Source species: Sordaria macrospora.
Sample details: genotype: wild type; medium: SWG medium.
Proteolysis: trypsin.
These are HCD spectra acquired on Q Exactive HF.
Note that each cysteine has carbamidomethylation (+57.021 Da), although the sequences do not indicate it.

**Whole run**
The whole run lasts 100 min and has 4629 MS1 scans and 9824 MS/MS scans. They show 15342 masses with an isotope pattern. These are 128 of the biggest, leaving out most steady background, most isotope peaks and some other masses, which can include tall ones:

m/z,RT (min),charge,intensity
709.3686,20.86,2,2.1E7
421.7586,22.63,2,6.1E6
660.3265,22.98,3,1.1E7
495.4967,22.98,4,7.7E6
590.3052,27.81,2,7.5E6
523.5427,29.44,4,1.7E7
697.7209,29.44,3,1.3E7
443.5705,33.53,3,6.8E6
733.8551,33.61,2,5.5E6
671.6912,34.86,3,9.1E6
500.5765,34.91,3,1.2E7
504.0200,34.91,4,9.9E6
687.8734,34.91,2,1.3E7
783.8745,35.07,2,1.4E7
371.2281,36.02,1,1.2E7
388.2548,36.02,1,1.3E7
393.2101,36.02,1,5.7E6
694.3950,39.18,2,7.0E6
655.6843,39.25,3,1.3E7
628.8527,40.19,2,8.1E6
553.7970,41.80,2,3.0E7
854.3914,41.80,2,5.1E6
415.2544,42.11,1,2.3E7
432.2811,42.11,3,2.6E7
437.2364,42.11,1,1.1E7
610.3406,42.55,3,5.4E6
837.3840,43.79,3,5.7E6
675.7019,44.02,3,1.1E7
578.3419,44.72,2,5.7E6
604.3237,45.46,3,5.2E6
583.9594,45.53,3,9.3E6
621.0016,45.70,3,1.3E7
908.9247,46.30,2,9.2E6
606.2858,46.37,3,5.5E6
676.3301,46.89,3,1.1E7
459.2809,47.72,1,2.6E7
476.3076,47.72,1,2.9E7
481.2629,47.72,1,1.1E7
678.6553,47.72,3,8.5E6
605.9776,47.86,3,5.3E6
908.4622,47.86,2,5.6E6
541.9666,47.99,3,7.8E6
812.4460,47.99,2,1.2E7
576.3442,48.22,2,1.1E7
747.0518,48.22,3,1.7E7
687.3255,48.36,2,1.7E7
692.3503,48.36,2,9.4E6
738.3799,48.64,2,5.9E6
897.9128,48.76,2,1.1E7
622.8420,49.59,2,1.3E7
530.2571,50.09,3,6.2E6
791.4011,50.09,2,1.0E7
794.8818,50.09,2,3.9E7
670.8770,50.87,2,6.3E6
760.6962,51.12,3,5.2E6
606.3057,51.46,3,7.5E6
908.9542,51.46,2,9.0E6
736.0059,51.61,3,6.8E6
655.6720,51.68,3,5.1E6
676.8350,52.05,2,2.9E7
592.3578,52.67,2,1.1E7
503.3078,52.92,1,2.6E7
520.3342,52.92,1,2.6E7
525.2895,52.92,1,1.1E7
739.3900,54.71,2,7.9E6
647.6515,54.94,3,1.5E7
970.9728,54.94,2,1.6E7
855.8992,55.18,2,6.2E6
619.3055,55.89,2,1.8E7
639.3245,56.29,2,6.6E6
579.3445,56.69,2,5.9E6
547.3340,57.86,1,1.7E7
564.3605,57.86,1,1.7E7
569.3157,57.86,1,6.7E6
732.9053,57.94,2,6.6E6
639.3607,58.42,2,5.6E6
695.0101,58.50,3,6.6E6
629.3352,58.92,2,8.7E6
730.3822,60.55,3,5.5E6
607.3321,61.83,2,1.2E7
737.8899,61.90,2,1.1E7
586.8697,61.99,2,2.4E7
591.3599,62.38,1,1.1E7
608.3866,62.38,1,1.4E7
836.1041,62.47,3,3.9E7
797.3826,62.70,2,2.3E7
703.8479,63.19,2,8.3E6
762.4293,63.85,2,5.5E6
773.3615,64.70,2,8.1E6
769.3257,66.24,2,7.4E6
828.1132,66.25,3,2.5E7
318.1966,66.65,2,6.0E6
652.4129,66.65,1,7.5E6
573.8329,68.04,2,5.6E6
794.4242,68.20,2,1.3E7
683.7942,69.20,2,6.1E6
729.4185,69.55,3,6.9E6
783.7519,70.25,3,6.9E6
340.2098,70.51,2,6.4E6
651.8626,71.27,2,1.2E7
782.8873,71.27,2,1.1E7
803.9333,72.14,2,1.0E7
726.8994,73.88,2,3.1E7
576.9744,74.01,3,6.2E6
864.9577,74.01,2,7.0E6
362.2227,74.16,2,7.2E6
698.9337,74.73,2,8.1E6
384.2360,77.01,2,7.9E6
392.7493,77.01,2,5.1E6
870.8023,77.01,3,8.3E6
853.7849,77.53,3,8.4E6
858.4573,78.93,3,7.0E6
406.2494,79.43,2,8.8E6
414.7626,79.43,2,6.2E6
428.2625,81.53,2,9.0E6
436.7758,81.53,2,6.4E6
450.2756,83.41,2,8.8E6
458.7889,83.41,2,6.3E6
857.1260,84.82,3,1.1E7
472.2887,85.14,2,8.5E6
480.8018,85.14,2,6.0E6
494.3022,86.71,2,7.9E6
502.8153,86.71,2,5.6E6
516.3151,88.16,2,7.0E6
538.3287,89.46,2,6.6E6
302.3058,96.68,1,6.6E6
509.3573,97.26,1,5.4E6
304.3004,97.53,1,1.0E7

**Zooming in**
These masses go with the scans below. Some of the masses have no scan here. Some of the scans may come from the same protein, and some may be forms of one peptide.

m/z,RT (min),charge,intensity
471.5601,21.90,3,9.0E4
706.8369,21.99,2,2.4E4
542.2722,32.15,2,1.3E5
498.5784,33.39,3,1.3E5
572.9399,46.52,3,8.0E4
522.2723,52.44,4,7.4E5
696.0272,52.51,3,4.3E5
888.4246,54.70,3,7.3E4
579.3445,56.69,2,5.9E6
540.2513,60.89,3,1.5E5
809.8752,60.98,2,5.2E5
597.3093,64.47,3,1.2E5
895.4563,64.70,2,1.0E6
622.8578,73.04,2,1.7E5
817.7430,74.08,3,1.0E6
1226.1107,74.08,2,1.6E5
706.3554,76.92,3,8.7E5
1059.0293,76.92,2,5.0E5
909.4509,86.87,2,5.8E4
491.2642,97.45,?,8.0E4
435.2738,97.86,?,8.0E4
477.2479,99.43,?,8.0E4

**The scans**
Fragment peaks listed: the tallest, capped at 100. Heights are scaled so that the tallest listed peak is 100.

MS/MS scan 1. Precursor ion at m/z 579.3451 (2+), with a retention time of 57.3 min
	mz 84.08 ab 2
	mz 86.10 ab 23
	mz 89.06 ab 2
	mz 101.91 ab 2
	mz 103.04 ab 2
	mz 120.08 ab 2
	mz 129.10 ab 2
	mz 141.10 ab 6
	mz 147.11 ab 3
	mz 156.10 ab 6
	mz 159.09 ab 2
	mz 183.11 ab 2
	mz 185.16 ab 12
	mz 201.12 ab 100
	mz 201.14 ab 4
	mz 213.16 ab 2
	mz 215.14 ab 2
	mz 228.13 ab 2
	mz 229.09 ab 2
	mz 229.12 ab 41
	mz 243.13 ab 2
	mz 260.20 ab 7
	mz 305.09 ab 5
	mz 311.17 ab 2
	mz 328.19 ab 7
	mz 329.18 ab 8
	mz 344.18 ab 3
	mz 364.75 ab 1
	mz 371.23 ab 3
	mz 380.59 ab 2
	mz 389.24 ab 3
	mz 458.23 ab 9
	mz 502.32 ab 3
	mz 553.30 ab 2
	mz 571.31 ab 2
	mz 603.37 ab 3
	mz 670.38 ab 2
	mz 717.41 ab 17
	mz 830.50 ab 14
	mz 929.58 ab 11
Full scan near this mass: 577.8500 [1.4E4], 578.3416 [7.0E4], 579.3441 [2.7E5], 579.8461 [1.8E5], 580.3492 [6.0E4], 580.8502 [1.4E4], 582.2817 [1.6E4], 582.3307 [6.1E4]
What each peak is:
- y(1), 147.11
- y(2), 260.20
- y(3), 389.24
- y(4), 502.32
- y(5), 603.37
- y(6), 717.41
- y(7), 830.50
- y(8), 929.58
- b(2), 229.12
- b(3), 328.19
- y(1)-H2O, 129.10
- y(3)-H2O, 371.23
- a(2), 201.12
- int. IV-CO, 185.16
- int. IV, 213.16
- int. TL, 215.14
- int. LN, 228.13
- int. LE, 243.13
- int. LNT-H2O, 311.17
- int. LNT, 329.18
- int. TLE, 344.18
- int. NTLE, 458.23
- imm. K-NH3, 84.08
- imm. L/I, 86.10
Best hit: DIVLNTLEIK 99%

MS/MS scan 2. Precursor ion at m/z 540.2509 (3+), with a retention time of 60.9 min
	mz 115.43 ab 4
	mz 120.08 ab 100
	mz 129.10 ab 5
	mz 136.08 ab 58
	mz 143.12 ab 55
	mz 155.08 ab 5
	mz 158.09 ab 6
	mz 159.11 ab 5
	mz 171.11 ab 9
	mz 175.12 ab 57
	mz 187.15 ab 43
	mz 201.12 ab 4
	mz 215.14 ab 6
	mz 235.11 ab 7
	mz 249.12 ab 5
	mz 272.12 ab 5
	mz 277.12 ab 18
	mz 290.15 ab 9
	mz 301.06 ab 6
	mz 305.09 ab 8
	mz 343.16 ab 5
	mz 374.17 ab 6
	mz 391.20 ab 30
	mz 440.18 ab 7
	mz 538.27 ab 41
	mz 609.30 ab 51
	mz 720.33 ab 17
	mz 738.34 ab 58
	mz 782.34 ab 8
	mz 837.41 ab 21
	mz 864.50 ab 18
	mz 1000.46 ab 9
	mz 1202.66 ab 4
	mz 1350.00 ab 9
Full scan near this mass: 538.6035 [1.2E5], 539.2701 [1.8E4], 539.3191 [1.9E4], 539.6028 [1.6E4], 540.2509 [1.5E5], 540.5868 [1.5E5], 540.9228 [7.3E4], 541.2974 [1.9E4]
What each peak is:
- y(1), 175.12
- y(2), 290.15
- y(3), 391.20
- y(4), 538.27
- y(5), 609.30
- y(6), 738.34
- y(7), 837.41
- y(8), 1000.46
- b(2), 171.11
- b(4), 343.16
- b(7), 782.34
- y(1)-NH3, 158.09
- y(3)-NH3, 374.17
- y(6)-H2O, 720.33
- a(2), 143.12
- int. FT, 249.12
- int. VGD, 272.12
- int. FE, 277.12
- int. FEY, 440.18
- imm. F, 120.08
- imm. Y, 136.08
Best hit: AVGDFEYVEAFTDR 99%

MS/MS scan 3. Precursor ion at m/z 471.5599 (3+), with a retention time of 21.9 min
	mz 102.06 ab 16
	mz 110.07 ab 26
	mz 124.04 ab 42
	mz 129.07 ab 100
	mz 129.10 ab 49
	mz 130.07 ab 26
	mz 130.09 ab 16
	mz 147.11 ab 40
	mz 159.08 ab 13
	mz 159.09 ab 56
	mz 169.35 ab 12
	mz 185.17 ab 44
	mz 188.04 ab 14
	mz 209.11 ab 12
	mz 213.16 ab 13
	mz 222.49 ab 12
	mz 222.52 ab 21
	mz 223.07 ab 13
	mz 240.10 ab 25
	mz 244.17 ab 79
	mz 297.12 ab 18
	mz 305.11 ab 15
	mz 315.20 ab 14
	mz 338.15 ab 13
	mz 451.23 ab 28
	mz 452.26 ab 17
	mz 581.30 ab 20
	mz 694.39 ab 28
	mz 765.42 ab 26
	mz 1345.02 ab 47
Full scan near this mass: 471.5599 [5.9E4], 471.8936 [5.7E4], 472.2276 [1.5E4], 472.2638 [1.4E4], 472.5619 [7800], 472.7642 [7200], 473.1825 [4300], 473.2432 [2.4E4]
What each peak is:
- y(1), 147.11
- y(2), 244.17
- y(3), 315.20
- y(4), 452.26
- y(5), 581.30
- y(6), 694.39
- y(7), 765.42
- y(1)-H2O, 129.10
- y(1)-NH3, 130.09
- b(2)-H2O, 240.10
- b(3)-H2O, 297.12
- a(1), 102.06
- int. EHA, 338.15
- int. ALEH, 451.23
- imm. H, 110.07
- imm. W, 159.09
Best hit: EQGM(ox)WALEHAPK 99%

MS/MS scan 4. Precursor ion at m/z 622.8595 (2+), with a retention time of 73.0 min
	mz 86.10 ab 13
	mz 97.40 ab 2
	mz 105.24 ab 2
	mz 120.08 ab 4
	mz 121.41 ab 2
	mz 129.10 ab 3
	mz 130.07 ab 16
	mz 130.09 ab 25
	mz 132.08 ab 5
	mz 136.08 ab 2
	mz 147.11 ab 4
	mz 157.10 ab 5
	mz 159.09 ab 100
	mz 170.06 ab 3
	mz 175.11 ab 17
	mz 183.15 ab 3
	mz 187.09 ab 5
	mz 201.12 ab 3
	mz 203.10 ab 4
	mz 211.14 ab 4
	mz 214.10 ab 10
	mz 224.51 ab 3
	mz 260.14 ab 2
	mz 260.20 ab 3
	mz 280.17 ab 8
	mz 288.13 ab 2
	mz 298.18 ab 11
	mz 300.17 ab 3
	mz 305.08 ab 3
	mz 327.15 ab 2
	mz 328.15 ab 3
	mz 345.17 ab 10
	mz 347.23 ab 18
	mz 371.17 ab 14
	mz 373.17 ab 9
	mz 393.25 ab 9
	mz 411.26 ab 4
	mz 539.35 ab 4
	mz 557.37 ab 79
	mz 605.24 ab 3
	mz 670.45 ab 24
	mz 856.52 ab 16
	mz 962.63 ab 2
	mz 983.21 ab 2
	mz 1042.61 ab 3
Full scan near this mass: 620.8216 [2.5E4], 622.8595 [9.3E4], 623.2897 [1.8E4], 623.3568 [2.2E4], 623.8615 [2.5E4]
What each peak is:
- y(1), 147.11
- y(2), 260.20
- y(3), 347.23
- y(5), 557.37
- y(6), 670.45
- y(7), 856.52
- y(8), 1042.61
- b(2), 203.10
- y(1)-H2O, 129.10
- y(1)-NH3, 130.09
- y(5)-H2O, 539.35
- b(3)-H2O, 371.17
- a(2), 175.11
- int. IP-CO, 183.15
- int. LS, 201.12
- int. IP, 211.14
- int. TW-CO, 260.14
- int. PLS-H2O, 280.17
- int. TW, 288.13
- int. PLS, 298.18
- int. WI, 300.17
- int. WW-CO, 345.17
- int. WW, 373.17
- int. IPLS, 411.26
- imm. L/I, 86.10
- imm. W, 159.09
Best hit: TTWWIPLSLK 99%

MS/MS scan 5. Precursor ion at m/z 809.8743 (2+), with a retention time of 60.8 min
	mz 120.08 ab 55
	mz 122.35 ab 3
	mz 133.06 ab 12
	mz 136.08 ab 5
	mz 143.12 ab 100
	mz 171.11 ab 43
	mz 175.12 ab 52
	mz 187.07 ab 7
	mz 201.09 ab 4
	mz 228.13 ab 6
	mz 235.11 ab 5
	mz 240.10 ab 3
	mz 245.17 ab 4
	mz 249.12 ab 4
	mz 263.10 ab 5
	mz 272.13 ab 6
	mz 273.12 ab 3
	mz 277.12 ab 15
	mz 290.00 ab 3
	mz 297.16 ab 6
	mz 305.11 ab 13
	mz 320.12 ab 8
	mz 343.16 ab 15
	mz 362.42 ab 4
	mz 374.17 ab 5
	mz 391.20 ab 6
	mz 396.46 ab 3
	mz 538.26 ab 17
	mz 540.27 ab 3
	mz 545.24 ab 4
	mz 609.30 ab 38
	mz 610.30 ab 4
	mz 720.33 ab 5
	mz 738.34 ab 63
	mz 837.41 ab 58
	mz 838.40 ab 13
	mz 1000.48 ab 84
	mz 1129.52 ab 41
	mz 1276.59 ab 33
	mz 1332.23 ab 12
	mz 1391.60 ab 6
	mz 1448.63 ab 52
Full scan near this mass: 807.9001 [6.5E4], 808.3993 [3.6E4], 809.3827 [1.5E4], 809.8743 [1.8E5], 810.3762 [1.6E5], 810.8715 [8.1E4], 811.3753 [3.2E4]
The same neutral mass as scan 2, at another charge and at about the same time. Recurring here: that scan's b(4), y(1), y(3), y(4), y(5), y(6), y(7) and y(8).
What each peak is:
- y(1), 175.12
- y(3), 391.20
- y(4), 538.26
- y(5), 609.30
- y(6), 738.34
- y(7), 837.41
- y(8), 1000.48
- y(9), 1129.52
- y(10), 1276.59
- y(11), 1391.60
- y(12), 1448.63
- b(2), 171.11
- b(3), 228.13
- b(4), 343.16
- y(2)-NH3, 273.12
- y(3)-NH3, 374.17
- y(6)-H2O, 720.33
- a(2), 143.12
- int. EA, 201.09
- int. DF-CO, 235.11
- int. FT, 249.12
- int. DF, 263.10
- int. VGD, 272.13
- int. FE, 277.12
- int. GDF, 320.12
- imm. F, 120.08
- imm. Y, 136.08
Best hit: AVGDFEYVEAFTDR 99%

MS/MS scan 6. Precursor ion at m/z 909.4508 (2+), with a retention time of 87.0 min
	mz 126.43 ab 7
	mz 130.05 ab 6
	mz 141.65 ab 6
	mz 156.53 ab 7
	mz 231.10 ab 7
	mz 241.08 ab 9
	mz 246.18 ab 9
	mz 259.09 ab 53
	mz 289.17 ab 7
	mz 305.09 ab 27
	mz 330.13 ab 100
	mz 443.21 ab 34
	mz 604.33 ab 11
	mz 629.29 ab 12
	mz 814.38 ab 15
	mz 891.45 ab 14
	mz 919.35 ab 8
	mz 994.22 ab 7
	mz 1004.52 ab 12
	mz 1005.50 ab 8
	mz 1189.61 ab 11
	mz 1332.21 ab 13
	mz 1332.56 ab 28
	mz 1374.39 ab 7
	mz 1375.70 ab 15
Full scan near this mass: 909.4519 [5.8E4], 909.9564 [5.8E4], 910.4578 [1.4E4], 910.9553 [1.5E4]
What each peak is:
- y(2), 246.18
- y(6), 604.33
- y(9), 891.45
- y(10), 1004.52
- y(12), 1189.61
- y(13), 1375.70
- b(1), 130.05
- b(2), 259.09
- b(3), 330.13
- b(4), 443.21
- b(5), 629.29
- b(7), 814.38
- b(2)-H2O, 241.08
- a(2), 231.10
Best hit: (fo)-TEALWNALSEASGVDVK 90%

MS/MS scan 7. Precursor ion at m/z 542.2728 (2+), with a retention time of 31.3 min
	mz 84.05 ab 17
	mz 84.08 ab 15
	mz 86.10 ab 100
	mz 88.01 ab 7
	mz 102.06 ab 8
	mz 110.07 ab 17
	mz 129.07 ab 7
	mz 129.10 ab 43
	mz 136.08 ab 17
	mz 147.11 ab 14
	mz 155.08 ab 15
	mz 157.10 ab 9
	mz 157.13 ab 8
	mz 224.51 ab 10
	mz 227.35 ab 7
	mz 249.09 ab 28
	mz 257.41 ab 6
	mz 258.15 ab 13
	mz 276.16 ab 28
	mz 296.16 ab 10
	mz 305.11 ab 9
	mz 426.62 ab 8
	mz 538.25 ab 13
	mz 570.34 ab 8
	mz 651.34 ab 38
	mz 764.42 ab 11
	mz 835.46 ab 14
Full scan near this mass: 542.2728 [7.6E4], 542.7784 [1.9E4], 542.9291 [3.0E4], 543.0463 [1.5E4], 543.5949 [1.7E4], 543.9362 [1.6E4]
What each peak is:
- y(1), 147.11
- y(2), 276.16
- y(4), 538.25
- y(5), 651.34
- y(6), 764.42
- y(7), 835.46
- b(2), 249.09
- y(1)-H2O, 129.10
- y(2)-H2O, 258.15
- imm. E-H2O, 84.05
- imm. K-NH3, 84.08
- imm. L/I, 86.10
- imm. E, 102.06
Best hit: M(ox)TAILFDEK 99%

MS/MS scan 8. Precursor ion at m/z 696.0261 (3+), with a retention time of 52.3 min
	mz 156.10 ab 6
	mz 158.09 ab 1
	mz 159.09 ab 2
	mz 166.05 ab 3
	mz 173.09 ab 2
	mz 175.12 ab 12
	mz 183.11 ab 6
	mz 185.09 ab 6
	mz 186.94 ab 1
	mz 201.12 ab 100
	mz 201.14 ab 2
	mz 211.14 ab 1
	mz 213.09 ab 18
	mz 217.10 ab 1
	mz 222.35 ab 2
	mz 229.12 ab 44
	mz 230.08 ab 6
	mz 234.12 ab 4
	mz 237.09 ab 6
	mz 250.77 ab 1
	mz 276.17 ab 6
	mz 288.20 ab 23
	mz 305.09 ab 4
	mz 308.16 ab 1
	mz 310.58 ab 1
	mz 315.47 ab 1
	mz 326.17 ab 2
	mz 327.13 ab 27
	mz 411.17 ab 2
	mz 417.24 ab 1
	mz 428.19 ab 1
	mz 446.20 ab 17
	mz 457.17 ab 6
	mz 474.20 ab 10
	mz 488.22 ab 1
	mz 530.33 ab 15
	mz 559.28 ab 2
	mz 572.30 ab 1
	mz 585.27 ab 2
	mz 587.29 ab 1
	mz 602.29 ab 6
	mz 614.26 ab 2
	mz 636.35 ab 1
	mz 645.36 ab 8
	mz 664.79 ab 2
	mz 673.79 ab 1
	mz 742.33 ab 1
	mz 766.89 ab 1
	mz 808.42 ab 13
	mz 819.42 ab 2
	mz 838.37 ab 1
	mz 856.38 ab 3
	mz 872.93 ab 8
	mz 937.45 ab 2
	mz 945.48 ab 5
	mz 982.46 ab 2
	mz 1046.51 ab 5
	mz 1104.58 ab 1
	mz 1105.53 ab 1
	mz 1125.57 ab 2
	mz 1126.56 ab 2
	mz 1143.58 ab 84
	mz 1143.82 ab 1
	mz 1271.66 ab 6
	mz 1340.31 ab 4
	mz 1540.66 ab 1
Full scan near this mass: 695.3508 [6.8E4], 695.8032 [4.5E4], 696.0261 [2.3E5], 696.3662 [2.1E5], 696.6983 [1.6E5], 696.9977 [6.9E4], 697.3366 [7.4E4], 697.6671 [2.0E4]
What each peak is:
- y(1), 175.12
- y(2), 288.20
- y(3), 417.24
- y(4), 530.33
- y(5), 645.36
- y(6), 808.42
- y(7), 945.48
- y(8), 1046.51
- y(9), 1143.58
- y(9)^2, 572.30
- y(10), 1271.66
- y(10)^2, 636.35
- y(12)^2, 766.89
- y(14)^2, 872.93
- b(2), 229.12
- y(1)-NH3, 158.09
- y(9)-H2O, 1125.57
- y(9)-NH3, 1126.56
- a(2), 201.12
- int. PD-CO, 185.09
- int. LP, 211.14
- int. PD, 213.09
- int. DN, 230.08
- int. FK, 276.17
- int. LPD, 326.17
- int. PDN, 327.13
- int. PDNF, 474.20
- int. PDNFK, 602.29
- int. PTHYD, 614.26
Best hit: DILPDNFKPTHYDLEIR 99%

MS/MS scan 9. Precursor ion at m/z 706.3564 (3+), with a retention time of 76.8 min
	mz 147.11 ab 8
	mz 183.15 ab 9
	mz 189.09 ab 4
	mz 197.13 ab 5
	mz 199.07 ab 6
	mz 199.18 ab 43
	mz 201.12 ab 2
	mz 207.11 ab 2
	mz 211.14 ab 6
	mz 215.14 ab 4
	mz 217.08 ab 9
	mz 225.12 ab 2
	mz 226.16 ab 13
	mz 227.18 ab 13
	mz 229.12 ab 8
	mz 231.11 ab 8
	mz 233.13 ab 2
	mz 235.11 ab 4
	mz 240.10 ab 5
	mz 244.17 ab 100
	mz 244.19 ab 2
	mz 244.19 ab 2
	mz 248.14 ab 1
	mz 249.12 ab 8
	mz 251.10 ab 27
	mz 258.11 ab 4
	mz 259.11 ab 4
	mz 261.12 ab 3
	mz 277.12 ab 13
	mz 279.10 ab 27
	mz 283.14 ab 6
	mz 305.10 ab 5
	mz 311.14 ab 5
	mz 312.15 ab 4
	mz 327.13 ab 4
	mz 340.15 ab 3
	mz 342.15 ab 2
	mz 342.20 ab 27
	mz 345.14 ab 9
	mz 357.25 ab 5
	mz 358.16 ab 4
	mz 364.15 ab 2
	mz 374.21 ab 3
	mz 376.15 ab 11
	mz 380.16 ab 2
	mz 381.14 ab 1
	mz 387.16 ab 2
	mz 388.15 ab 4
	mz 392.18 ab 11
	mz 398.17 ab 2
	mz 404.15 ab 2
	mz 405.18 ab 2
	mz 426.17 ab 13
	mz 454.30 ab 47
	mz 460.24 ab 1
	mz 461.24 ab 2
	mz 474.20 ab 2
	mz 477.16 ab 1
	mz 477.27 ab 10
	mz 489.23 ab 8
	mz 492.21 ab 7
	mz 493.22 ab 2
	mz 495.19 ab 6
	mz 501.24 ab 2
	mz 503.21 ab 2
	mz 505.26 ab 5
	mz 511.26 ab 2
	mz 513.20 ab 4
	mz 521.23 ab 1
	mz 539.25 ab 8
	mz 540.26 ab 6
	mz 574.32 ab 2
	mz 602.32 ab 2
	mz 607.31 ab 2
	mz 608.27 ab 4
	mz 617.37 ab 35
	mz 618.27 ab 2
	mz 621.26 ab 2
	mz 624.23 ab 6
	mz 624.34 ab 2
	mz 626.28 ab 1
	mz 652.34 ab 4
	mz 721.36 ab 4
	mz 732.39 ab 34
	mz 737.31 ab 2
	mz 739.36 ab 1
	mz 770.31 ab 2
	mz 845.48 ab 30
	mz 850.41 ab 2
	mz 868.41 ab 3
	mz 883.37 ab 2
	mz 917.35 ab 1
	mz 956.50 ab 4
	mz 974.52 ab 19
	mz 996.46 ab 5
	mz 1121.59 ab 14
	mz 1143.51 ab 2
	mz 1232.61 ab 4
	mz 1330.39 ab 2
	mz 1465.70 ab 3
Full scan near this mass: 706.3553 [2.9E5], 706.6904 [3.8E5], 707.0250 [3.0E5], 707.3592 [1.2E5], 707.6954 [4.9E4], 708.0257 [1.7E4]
What each peak is:
- y(1), 147.11
- y(2), 244.17
- y(3), 357.25
- y(4), 454.30
- y(5), 617.37
- y(6), 732.39
- y(7), 845.48
- y(8), 974.52
- y(9), 1121.59
- b(2), 227.18
- b(3), 342.20
- b(4), 505.26
- b(5), 652.34
- b(6), 739.36
- b(7), 868.41
- b(8), 996.46
- y(2)-H2O, 226.16
- y(8)-H2O, 956.50
- y(10)-NH3, 1232.61
- b(6)-H2O, 721.36
- b(7)-H2O, 850.41
- a(2), 199.18
- a(4), 477.27
- a(5), 624.34
- int. PL-CO, 183.15
- int. SE-CO, 189.09
- int. SE-H2O, 199.07
- int. ID-CO, 201.12
- int. FS-CO, 207.11
- int. PL, 211.14
- int. SE, 217.08
- int. ID, 229.12
- int. YP-CO, 233.13
- int. FS, 235.11
- int. EQ-H2O, 240.10
- int. FE-CO, 249.12
- int. DY-CO, 251.10
- int. EQ, 258.11
- int. FE-H2O, 259.11
- int. YP, 261.12
- int. FE, 277.12
- int. DY, 279.10
- int. YF-CO, 283.14
- int. YF, 311.14
- int. SEQ-H2O, 327.13
- int. EID-H2O, 340.15
- int. SEQ, 345.14
- int. EID, 358.16
- int. YPL, 374.21
- int. DYP, 376.15
- int. YFS-H2O, 380.16
- int. IDY, 392.18
- int. YFS, 398.17
- int. EQF, 405.18
- int. DYF, 426.17
- int. IDYP, 489.23
- int. FSEQ, 492.21
- int. DYFS, 513.20
- int. IDYF, 539.25
Best hit: IIDYFSEQFEIDYPLPK 99%

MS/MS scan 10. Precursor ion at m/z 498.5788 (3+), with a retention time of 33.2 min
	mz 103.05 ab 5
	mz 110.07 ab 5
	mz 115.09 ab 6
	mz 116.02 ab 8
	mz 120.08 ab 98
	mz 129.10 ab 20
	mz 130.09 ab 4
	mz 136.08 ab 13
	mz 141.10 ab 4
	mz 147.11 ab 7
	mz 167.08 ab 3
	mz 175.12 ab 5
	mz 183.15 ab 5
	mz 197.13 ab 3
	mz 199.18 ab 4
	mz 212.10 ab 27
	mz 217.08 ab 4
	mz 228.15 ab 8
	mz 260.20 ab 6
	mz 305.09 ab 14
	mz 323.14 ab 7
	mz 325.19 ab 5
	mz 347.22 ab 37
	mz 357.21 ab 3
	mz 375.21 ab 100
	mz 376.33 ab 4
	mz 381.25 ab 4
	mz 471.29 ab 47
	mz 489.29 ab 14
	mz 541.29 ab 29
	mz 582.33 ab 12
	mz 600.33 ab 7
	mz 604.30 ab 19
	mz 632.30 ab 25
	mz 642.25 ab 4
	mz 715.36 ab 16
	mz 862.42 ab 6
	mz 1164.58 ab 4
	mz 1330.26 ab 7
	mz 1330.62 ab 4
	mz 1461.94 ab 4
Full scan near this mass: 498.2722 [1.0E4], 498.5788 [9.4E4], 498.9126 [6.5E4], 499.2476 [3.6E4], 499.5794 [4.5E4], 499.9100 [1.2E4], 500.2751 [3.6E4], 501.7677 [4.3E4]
What each peak is:
- y(1), 147.11
- y(2), 260.20
- y(4), 471.29
- y(5), 600.33
- y(6), 715.36
- y(7), 862.42
- b(2), 228.15
- b(3), 375.21
- b(5), 632.30
- y(1)-H2O, 129.10
- y(1)-NH3, 130.09
- y(3)-NH3, 357.21
- y(5)-H2O, 582.33
- a(3), 347.22
- a(5), 604.30
- int. PN, 212.10
- int. PNL, 325.19
- imm. F, 120.08
Best hit: RAFPCFDEPNLK 99%

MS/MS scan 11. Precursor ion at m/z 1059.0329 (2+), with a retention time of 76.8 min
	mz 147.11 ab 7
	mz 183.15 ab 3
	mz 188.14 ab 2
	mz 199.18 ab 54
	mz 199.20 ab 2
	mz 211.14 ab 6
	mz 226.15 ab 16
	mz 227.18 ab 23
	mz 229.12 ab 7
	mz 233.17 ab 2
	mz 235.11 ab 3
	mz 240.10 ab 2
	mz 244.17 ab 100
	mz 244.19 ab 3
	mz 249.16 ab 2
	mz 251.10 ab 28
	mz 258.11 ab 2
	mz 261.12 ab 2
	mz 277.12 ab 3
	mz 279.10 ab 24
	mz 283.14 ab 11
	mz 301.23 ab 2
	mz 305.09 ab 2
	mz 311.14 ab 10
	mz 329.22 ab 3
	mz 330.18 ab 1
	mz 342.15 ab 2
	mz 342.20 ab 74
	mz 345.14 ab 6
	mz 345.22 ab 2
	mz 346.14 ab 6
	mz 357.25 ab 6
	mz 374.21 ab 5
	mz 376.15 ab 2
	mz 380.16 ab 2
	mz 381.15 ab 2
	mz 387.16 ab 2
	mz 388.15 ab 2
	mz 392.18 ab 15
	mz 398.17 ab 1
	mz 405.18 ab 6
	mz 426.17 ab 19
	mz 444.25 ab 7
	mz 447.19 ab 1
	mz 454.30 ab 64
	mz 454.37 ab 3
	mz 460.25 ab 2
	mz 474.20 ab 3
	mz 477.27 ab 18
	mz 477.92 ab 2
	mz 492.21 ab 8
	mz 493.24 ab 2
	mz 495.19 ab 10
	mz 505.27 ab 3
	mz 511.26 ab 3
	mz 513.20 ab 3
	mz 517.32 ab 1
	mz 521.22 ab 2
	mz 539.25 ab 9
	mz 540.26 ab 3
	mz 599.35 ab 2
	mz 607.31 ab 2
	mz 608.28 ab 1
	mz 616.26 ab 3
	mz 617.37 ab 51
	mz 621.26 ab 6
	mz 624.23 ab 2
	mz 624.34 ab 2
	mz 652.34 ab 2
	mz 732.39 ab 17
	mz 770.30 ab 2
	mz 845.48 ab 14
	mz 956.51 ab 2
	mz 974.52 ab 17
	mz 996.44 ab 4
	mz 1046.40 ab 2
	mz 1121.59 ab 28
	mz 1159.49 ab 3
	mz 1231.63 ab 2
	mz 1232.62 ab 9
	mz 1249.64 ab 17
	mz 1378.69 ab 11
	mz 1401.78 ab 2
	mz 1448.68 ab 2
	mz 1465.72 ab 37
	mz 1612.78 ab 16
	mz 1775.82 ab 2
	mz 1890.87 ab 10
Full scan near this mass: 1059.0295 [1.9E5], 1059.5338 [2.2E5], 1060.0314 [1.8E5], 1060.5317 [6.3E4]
The same neutral mass as scan 9, in a different charge state and at about the same time. Shared peaks include that scan's y(2), y(3), y(4), y(5), y(6), y(7), y(8) and y(9).
What each peak is:
- y(1), 147.11
- y(2), 244.17
- y(3), 357.25
- y(4), 454.30
- y(5), 617.37
- y(6), 732.39
- y(7), 845.48
- y(8), 974.52
- y(9), 1121.59
- y(10), 1249.64
- y(11), 1378.69
- y(12), 1465.72
- y(13), 1612.78
- y(15), 1890.87
- b(2), 227.18
- b(3), 342.20
- b(4), 505.27
- b(5), 652.34
- y(2)-H2O, 226.15
- y(8)-H2O, 956.51
- y(10)-H2O, 1231.63
- y(10)-NH3, 1232.62
- y(12)-NH3, 1448.68
- a(2), 199.18
- a(4), 477.27
- a(5), 624.34
- int. PL-CO, 183.15
- int. PL, 211.14
- int. ID, 229.12
- int. FS, 235.11
- int. EQ-H2O, 240.10
- int. DY-CO, 251.10
- int. EQ, 258.11
- int. YP, 261.12
- int. FE, 277.12
- int. DY, 279.10
- int. YF-CO, 283.14
- int. YF, 311.14
- int. SEQ, 345.14
- int. DYP, 376.15
- int. YFS-H2O, 380.16
- int. IDY, 392.18
- int. YFS, 398.17
- int. EQF, 405.18
- int. DYF, 426.17
- int. FSEQ, 492.21
- int. DYFS, 513.20
- int. EIDY, 521.22
- int. IDYF, 539.25
Best hit: IIDYFSEQFEIDYPLPK 99%

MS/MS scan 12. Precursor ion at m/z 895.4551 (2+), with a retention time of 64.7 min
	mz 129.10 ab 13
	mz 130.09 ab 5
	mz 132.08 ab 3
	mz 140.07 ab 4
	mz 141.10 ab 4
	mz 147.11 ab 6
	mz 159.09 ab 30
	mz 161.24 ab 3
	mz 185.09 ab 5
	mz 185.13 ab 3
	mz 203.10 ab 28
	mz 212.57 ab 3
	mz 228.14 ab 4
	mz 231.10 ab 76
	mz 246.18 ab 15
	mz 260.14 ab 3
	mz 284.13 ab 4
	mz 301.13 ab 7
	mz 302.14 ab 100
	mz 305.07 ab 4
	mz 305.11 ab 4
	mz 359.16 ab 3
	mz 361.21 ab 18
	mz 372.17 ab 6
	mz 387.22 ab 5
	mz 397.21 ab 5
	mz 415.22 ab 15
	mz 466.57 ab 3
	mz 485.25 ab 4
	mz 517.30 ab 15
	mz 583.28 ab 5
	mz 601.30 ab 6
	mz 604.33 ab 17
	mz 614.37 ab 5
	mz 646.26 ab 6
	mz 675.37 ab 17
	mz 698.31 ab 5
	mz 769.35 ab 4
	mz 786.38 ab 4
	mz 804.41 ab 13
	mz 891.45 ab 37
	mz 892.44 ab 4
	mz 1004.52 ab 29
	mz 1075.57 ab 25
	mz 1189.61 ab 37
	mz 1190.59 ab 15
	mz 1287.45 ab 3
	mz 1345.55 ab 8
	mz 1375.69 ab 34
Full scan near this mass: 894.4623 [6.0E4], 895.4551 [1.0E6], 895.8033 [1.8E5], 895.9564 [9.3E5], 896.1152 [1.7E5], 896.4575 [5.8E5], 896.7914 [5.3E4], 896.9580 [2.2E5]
Relative to scan 6, this peptide measures about 27.99 Da lighter. Recurring here: scan 6's y(2), y(6), y(9), y(10), y(12) and y(13). Shifted by that mass: scan 6's b(2) to 231.10, b(3) to 302.14, b(4) to 415.22, b(5) to 601.30, b(7) to 786.38.
What each peak is:
- y(1), 147.11
- y(2), 246.18
- y(3), 361.21
- y(5), 517.30
- y(6), 604.33
- y(7), 675.37
- y(8), 804.41
- y(9), 891.45
- y(10), 1004.52
- y(11), 1075.57
- y(12), 1189.61
- y(13), 1375.69
- b(2), 231.10
- b(3), 302.14
- b(4), 415.22
- b(5), 601.30
- b(7), 786.38
- y(1)-H2O, 129.10
- y(1)-NH3, 130.09
- b(3)-H2O, 284.13
- b(4)-H2O, 397.21
- b(5)-H2O, 583.28
- b(6)-NH3, 698.31
- b(7)-NH3, 769.35
- a(2), 203.10
- a(4), 387.22
- int. AL, 185.13
- int. WN, 301.13
- int. SGVD, 359.16
- int. WNA, 372.17
- int. ALWN, 485.25
- imm. W, 159.09
Best hit: TEALWNALSEASGVDVK 99%

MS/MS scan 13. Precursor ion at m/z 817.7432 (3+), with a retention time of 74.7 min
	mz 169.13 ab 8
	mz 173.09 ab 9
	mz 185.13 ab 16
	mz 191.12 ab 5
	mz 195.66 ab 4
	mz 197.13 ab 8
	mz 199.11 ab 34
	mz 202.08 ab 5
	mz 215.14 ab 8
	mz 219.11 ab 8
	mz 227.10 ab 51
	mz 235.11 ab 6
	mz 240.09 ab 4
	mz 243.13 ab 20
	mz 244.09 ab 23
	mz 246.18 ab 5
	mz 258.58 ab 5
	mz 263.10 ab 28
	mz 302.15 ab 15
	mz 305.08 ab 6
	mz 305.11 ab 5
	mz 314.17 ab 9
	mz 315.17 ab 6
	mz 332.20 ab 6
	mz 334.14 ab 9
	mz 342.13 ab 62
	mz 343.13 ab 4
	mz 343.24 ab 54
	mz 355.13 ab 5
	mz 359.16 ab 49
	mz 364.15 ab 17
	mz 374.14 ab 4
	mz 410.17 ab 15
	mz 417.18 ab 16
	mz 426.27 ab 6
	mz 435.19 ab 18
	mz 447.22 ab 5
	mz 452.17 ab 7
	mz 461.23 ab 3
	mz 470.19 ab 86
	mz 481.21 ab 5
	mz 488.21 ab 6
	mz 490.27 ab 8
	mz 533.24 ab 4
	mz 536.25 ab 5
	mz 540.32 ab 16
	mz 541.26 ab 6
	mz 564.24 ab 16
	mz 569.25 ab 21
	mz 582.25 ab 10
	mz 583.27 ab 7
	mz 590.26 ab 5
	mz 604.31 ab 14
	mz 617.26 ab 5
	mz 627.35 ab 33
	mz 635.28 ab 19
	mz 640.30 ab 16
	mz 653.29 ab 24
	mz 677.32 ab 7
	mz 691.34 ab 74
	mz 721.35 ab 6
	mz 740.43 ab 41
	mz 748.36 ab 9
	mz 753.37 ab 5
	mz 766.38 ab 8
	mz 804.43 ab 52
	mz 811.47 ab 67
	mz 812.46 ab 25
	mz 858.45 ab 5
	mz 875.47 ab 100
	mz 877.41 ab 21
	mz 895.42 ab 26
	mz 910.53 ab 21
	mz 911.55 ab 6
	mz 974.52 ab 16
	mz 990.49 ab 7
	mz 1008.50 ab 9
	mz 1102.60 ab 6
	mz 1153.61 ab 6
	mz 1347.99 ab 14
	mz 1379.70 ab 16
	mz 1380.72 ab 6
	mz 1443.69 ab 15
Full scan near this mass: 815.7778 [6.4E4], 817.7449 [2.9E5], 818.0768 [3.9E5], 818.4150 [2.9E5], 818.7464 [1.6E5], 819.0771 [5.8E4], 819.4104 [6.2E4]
What each peak is:
- y(2), 246.18
- y(3), 343.24
- y(4), 490.27
- y(5), 604.31
- y(6), 691.34
- y(7), 804.43
- y(8), 875.47
- y(9), 974.52
- y(10), 1102.60
- y(13), 1443.69
- b(2), 173.09
- b(4), 435.19
- b(5), 582.25
- b(6), 653.29
- b(7), 766.38
- b(8), 895.42
- b(9), 1008.50
- y(5)-CH4SO, 540.32
- y(6)-CH4SO, 627.35
- y(7)-CH4SO, 740.43
- y(8)-CH4SO, 811.47
- y(8)-NH3, 858.45
- y(9)-CH4SO, 910.53
- b(3)-H2O, 302.15
- b(4)-H2O, 417.18
- b(5)-H2O, 564.24
- b(6)-H2O, 635.28
- b(7)-H2O, 748.36
- b(8)-H2O, 877.41
- b(9)-H2O, 990.49
- int. AIE, 314.17
- int. FAI, 332.20
- int. DFA, 334.14
- int. PED, 342.13
- int. TFD, 364.15
- int. FDF, 410.17
- int. DFAI, 447.22
- int. PEDQ, 470.19
- int. FDFA, 481.21
- int. PEDQV, 569.25
- int. PEDQVA, 640.30
Best hit: ATFDFAIEIPEDQVALSNM(ox)PVK 99%

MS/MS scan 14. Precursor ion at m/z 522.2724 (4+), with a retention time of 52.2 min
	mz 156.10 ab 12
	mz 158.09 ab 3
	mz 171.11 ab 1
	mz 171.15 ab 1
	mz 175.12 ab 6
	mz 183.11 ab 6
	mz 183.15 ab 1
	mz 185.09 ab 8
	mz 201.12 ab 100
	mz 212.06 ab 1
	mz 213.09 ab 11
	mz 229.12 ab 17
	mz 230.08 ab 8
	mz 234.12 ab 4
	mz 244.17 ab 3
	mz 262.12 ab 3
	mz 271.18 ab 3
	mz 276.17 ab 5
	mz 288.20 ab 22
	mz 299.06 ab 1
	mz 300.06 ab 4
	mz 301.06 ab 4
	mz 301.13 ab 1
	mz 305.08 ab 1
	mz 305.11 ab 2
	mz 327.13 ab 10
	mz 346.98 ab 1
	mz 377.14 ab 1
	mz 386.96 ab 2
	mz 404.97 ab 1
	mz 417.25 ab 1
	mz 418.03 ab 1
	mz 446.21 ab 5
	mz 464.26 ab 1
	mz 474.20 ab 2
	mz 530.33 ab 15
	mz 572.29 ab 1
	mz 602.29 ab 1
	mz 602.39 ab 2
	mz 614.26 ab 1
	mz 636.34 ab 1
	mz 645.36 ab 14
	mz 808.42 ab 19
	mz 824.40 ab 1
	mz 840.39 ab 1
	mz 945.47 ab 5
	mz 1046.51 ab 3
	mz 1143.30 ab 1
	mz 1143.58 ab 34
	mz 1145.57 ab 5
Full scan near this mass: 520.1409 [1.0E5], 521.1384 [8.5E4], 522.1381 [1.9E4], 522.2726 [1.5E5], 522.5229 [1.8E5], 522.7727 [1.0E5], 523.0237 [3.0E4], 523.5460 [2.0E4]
Same neutral mass as scan 8, at another charge and at about the same time. Shared peaks include scan 8's y(3), y(4), y(5), y(6), y(7), y(9), y(9)^2 and y(10)^2.
What each peak is:
- y(1), 175.12
- y(2), 288.20
- y(3), 417.25
- y(4), 530.33
- y(5), 645.36
- y(6), 808.42
- y(7), 945.47
- y(9), 1143.58
- y(9)^2, 572.29
- y(10)^2, 636.34
- y(13)^2, 824.40
- b(2), 229.12
- y(1)-NH3, 158.09
- y(2)-NH3, 271.18
- a(2), 201.12
- int. PD-CO, 185.09
- int. PD, 213.09
- int. DN, 230.08
- int. NF-CO, 234.12
- int. NF, 262.12
- int. FK, 276.17
- int. PDN, 327.13
- int. DNF, 377.14
- int. KPTH, 464.26
- int. PDNF, 474.20
- int. PDNFK, 602.29
- int. PTHYD, 614.26
Best hit: DILPDNFKPTHYDLEIR 99%

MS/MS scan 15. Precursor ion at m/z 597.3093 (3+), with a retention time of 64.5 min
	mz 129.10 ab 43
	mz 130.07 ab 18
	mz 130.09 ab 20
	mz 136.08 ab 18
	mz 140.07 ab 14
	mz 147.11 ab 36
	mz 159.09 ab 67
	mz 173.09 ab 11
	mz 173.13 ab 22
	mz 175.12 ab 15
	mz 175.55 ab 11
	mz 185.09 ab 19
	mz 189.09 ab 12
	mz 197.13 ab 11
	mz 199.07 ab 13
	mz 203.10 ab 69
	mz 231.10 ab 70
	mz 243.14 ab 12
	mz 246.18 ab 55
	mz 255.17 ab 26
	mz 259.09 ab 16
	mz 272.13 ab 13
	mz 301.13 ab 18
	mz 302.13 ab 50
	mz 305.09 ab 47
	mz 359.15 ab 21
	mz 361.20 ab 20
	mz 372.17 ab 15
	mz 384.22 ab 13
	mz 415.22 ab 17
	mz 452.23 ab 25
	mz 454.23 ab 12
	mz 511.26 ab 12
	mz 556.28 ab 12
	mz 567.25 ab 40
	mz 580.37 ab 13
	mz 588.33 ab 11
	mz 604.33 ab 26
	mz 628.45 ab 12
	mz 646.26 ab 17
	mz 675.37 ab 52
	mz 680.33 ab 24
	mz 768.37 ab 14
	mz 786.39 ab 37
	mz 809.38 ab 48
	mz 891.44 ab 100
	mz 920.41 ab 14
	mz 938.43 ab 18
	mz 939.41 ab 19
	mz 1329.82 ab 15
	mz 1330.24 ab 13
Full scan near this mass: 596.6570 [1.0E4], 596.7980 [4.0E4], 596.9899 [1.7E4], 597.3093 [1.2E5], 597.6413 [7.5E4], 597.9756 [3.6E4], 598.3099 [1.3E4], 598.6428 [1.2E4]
Same neutral mass as scan 12, in a different charge state and at about the same time. Recurring here: scan 12's b(3), b(4), y(1), y(2), y(3), y(6), y(7) and y(9).
What each peak is:
- y(1), 147.11
- y(2), 246.18
- y(3), 361.20
- y(6), 604.33
- y(7), 675.37
- y(9), 891.44
- b(2), 231.10
- b(3), 302.13
- b(4), 415.22
- y(1)-H2O, 129.10
- y(1)-NH3, 130.09
- b(7)-H2O, 768.37
- a(2), 203.10
- int. WN, 301.13
- int. SGVD, 359.15
- imm. W, 159.09
Best hit: TEALWNALSEASGVDVK 90%

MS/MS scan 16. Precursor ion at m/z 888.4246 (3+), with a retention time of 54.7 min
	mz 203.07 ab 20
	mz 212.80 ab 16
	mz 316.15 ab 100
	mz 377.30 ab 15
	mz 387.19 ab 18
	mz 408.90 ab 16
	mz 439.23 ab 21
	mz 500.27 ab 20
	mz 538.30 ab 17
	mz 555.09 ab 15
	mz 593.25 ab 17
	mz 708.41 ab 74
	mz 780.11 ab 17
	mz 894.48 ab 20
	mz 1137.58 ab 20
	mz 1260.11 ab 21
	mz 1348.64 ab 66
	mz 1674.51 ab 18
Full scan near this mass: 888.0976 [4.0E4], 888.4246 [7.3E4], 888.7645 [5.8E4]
What each peak is:
- y(3), 439.23
- y(4), 538.30
- y(6), 708.41
- y(7), 894.48
- y(9), 1137.58
- b(2), 203.07
- b(3), 316.15
- b(5), 500.27
Best hit: SDILAVHEFTHGAM(ox)ENWGLVTYR picked at isotope +1 55%; or SDILAVHEFTHGAM(ox)EN(deam)WGLVTYR 35%

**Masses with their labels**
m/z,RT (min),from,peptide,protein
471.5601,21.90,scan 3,EQGM(ox)WALEHAPK,Leukotriene A-4 hydrolase homolog (A0A8S9A0X3)
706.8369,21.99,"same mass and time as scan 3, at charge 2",EQGM(ox)WALEHAPK,Leukotriene A-4 hydrolase homolog (A0A8S9A0X3)
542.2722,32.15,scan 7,M(ox)TAILFDEK,Leukotriene A-4 hydrolase homolog (A0A8S9A0X3)
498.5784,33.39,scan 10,RAFPCFDEPNLK,Leukotriene A-4 hydrolase homolog (A0A8S9A0X3)
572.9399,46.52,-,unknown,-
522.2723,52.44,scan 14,DILPDNFKPTHYDLEIR,Leukotriene A-4 hydrolase homolog (A0A8S9A0X3)
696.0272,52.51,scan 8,DILPDNFKPTHYDLEIR,Leukotriene A-4 hydrolase homolog (A0A8S9A0X3)
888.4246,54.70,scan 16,SDILAVHEFTHGAM(ox)ENWGLVTYR picked at isotope +1 (uncertain),Leukotriene A-4 hydrolase homolog (A0A8S9A0X3)
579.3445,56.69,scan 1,DIVLNTLEIK,Leukotriene A-4 hydrolase homolog (A0A8S9A0X3)
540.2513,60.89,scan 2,AVGDFEYVEAFTDR,Leukotriene A-4 hydrolase homolog (A0A8S9A0X3)
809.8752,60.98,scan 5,AVGDFEYVEAFTDR,Leukotriene A-4 hydrolase homolog (A0A8S9A0X3)
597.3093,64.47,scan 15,TEALWNALSEASGVDVK,Leukotriene A-4 hydrolase homolog (A0A8S9A0X3)
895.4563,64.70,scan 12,TEALWNALSEASGVDVK,Leukotriene A-4 hydrolase homolog (A0A8S9A0X3)
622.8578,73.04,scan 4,TTWWIPLSLK,Leukotriene A-4 hydrolase homolog (A0A8S9A0X3)
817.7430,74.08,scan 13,ATFDFAIEIPEDQVALSNM(ox)PVK,Leukotriene A-4 hydrolase homolog (A0A8S9A0X3)
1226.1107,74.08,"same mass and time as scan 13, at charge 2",ATFDFAIEIPEDQVALSNM(ox)PVK,Leukotriene A-4 hydrolase homolog (A0A8S9A0X3)
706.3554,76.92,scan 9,IIDYFSEQFEIDYPLPK,Leukotriene A-4 hydrolase homolog (A0A8S9A0X3)
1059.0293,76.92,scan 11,IIDYFSEQFEIDYPLPK,Leukotriene A-4 hydrolase homolog (A0A8S9A0X3)
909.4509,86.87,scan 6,(fo)-TEALWNALSEASGVDVK,Leukotriene A-4 hydrolase homolog (A0A8S9A0X3)
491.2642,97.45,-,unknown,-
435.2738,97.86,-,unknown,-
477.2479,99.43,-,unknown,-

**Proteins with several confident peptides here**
- Scans 1, 2, 3, 4, 5, 6, 7, 8, 9, 10, 11, 12, 13, 14, 15 and 16: 11 peptides of Leukotriene A-4 hydrolase homolog (SMACR_09169, A0A8S9A0X3). These scans cover residues 143-159, 184-193, 287-320, 348-361, 380-440, 579-595 and 640-649 of its 1022 residues.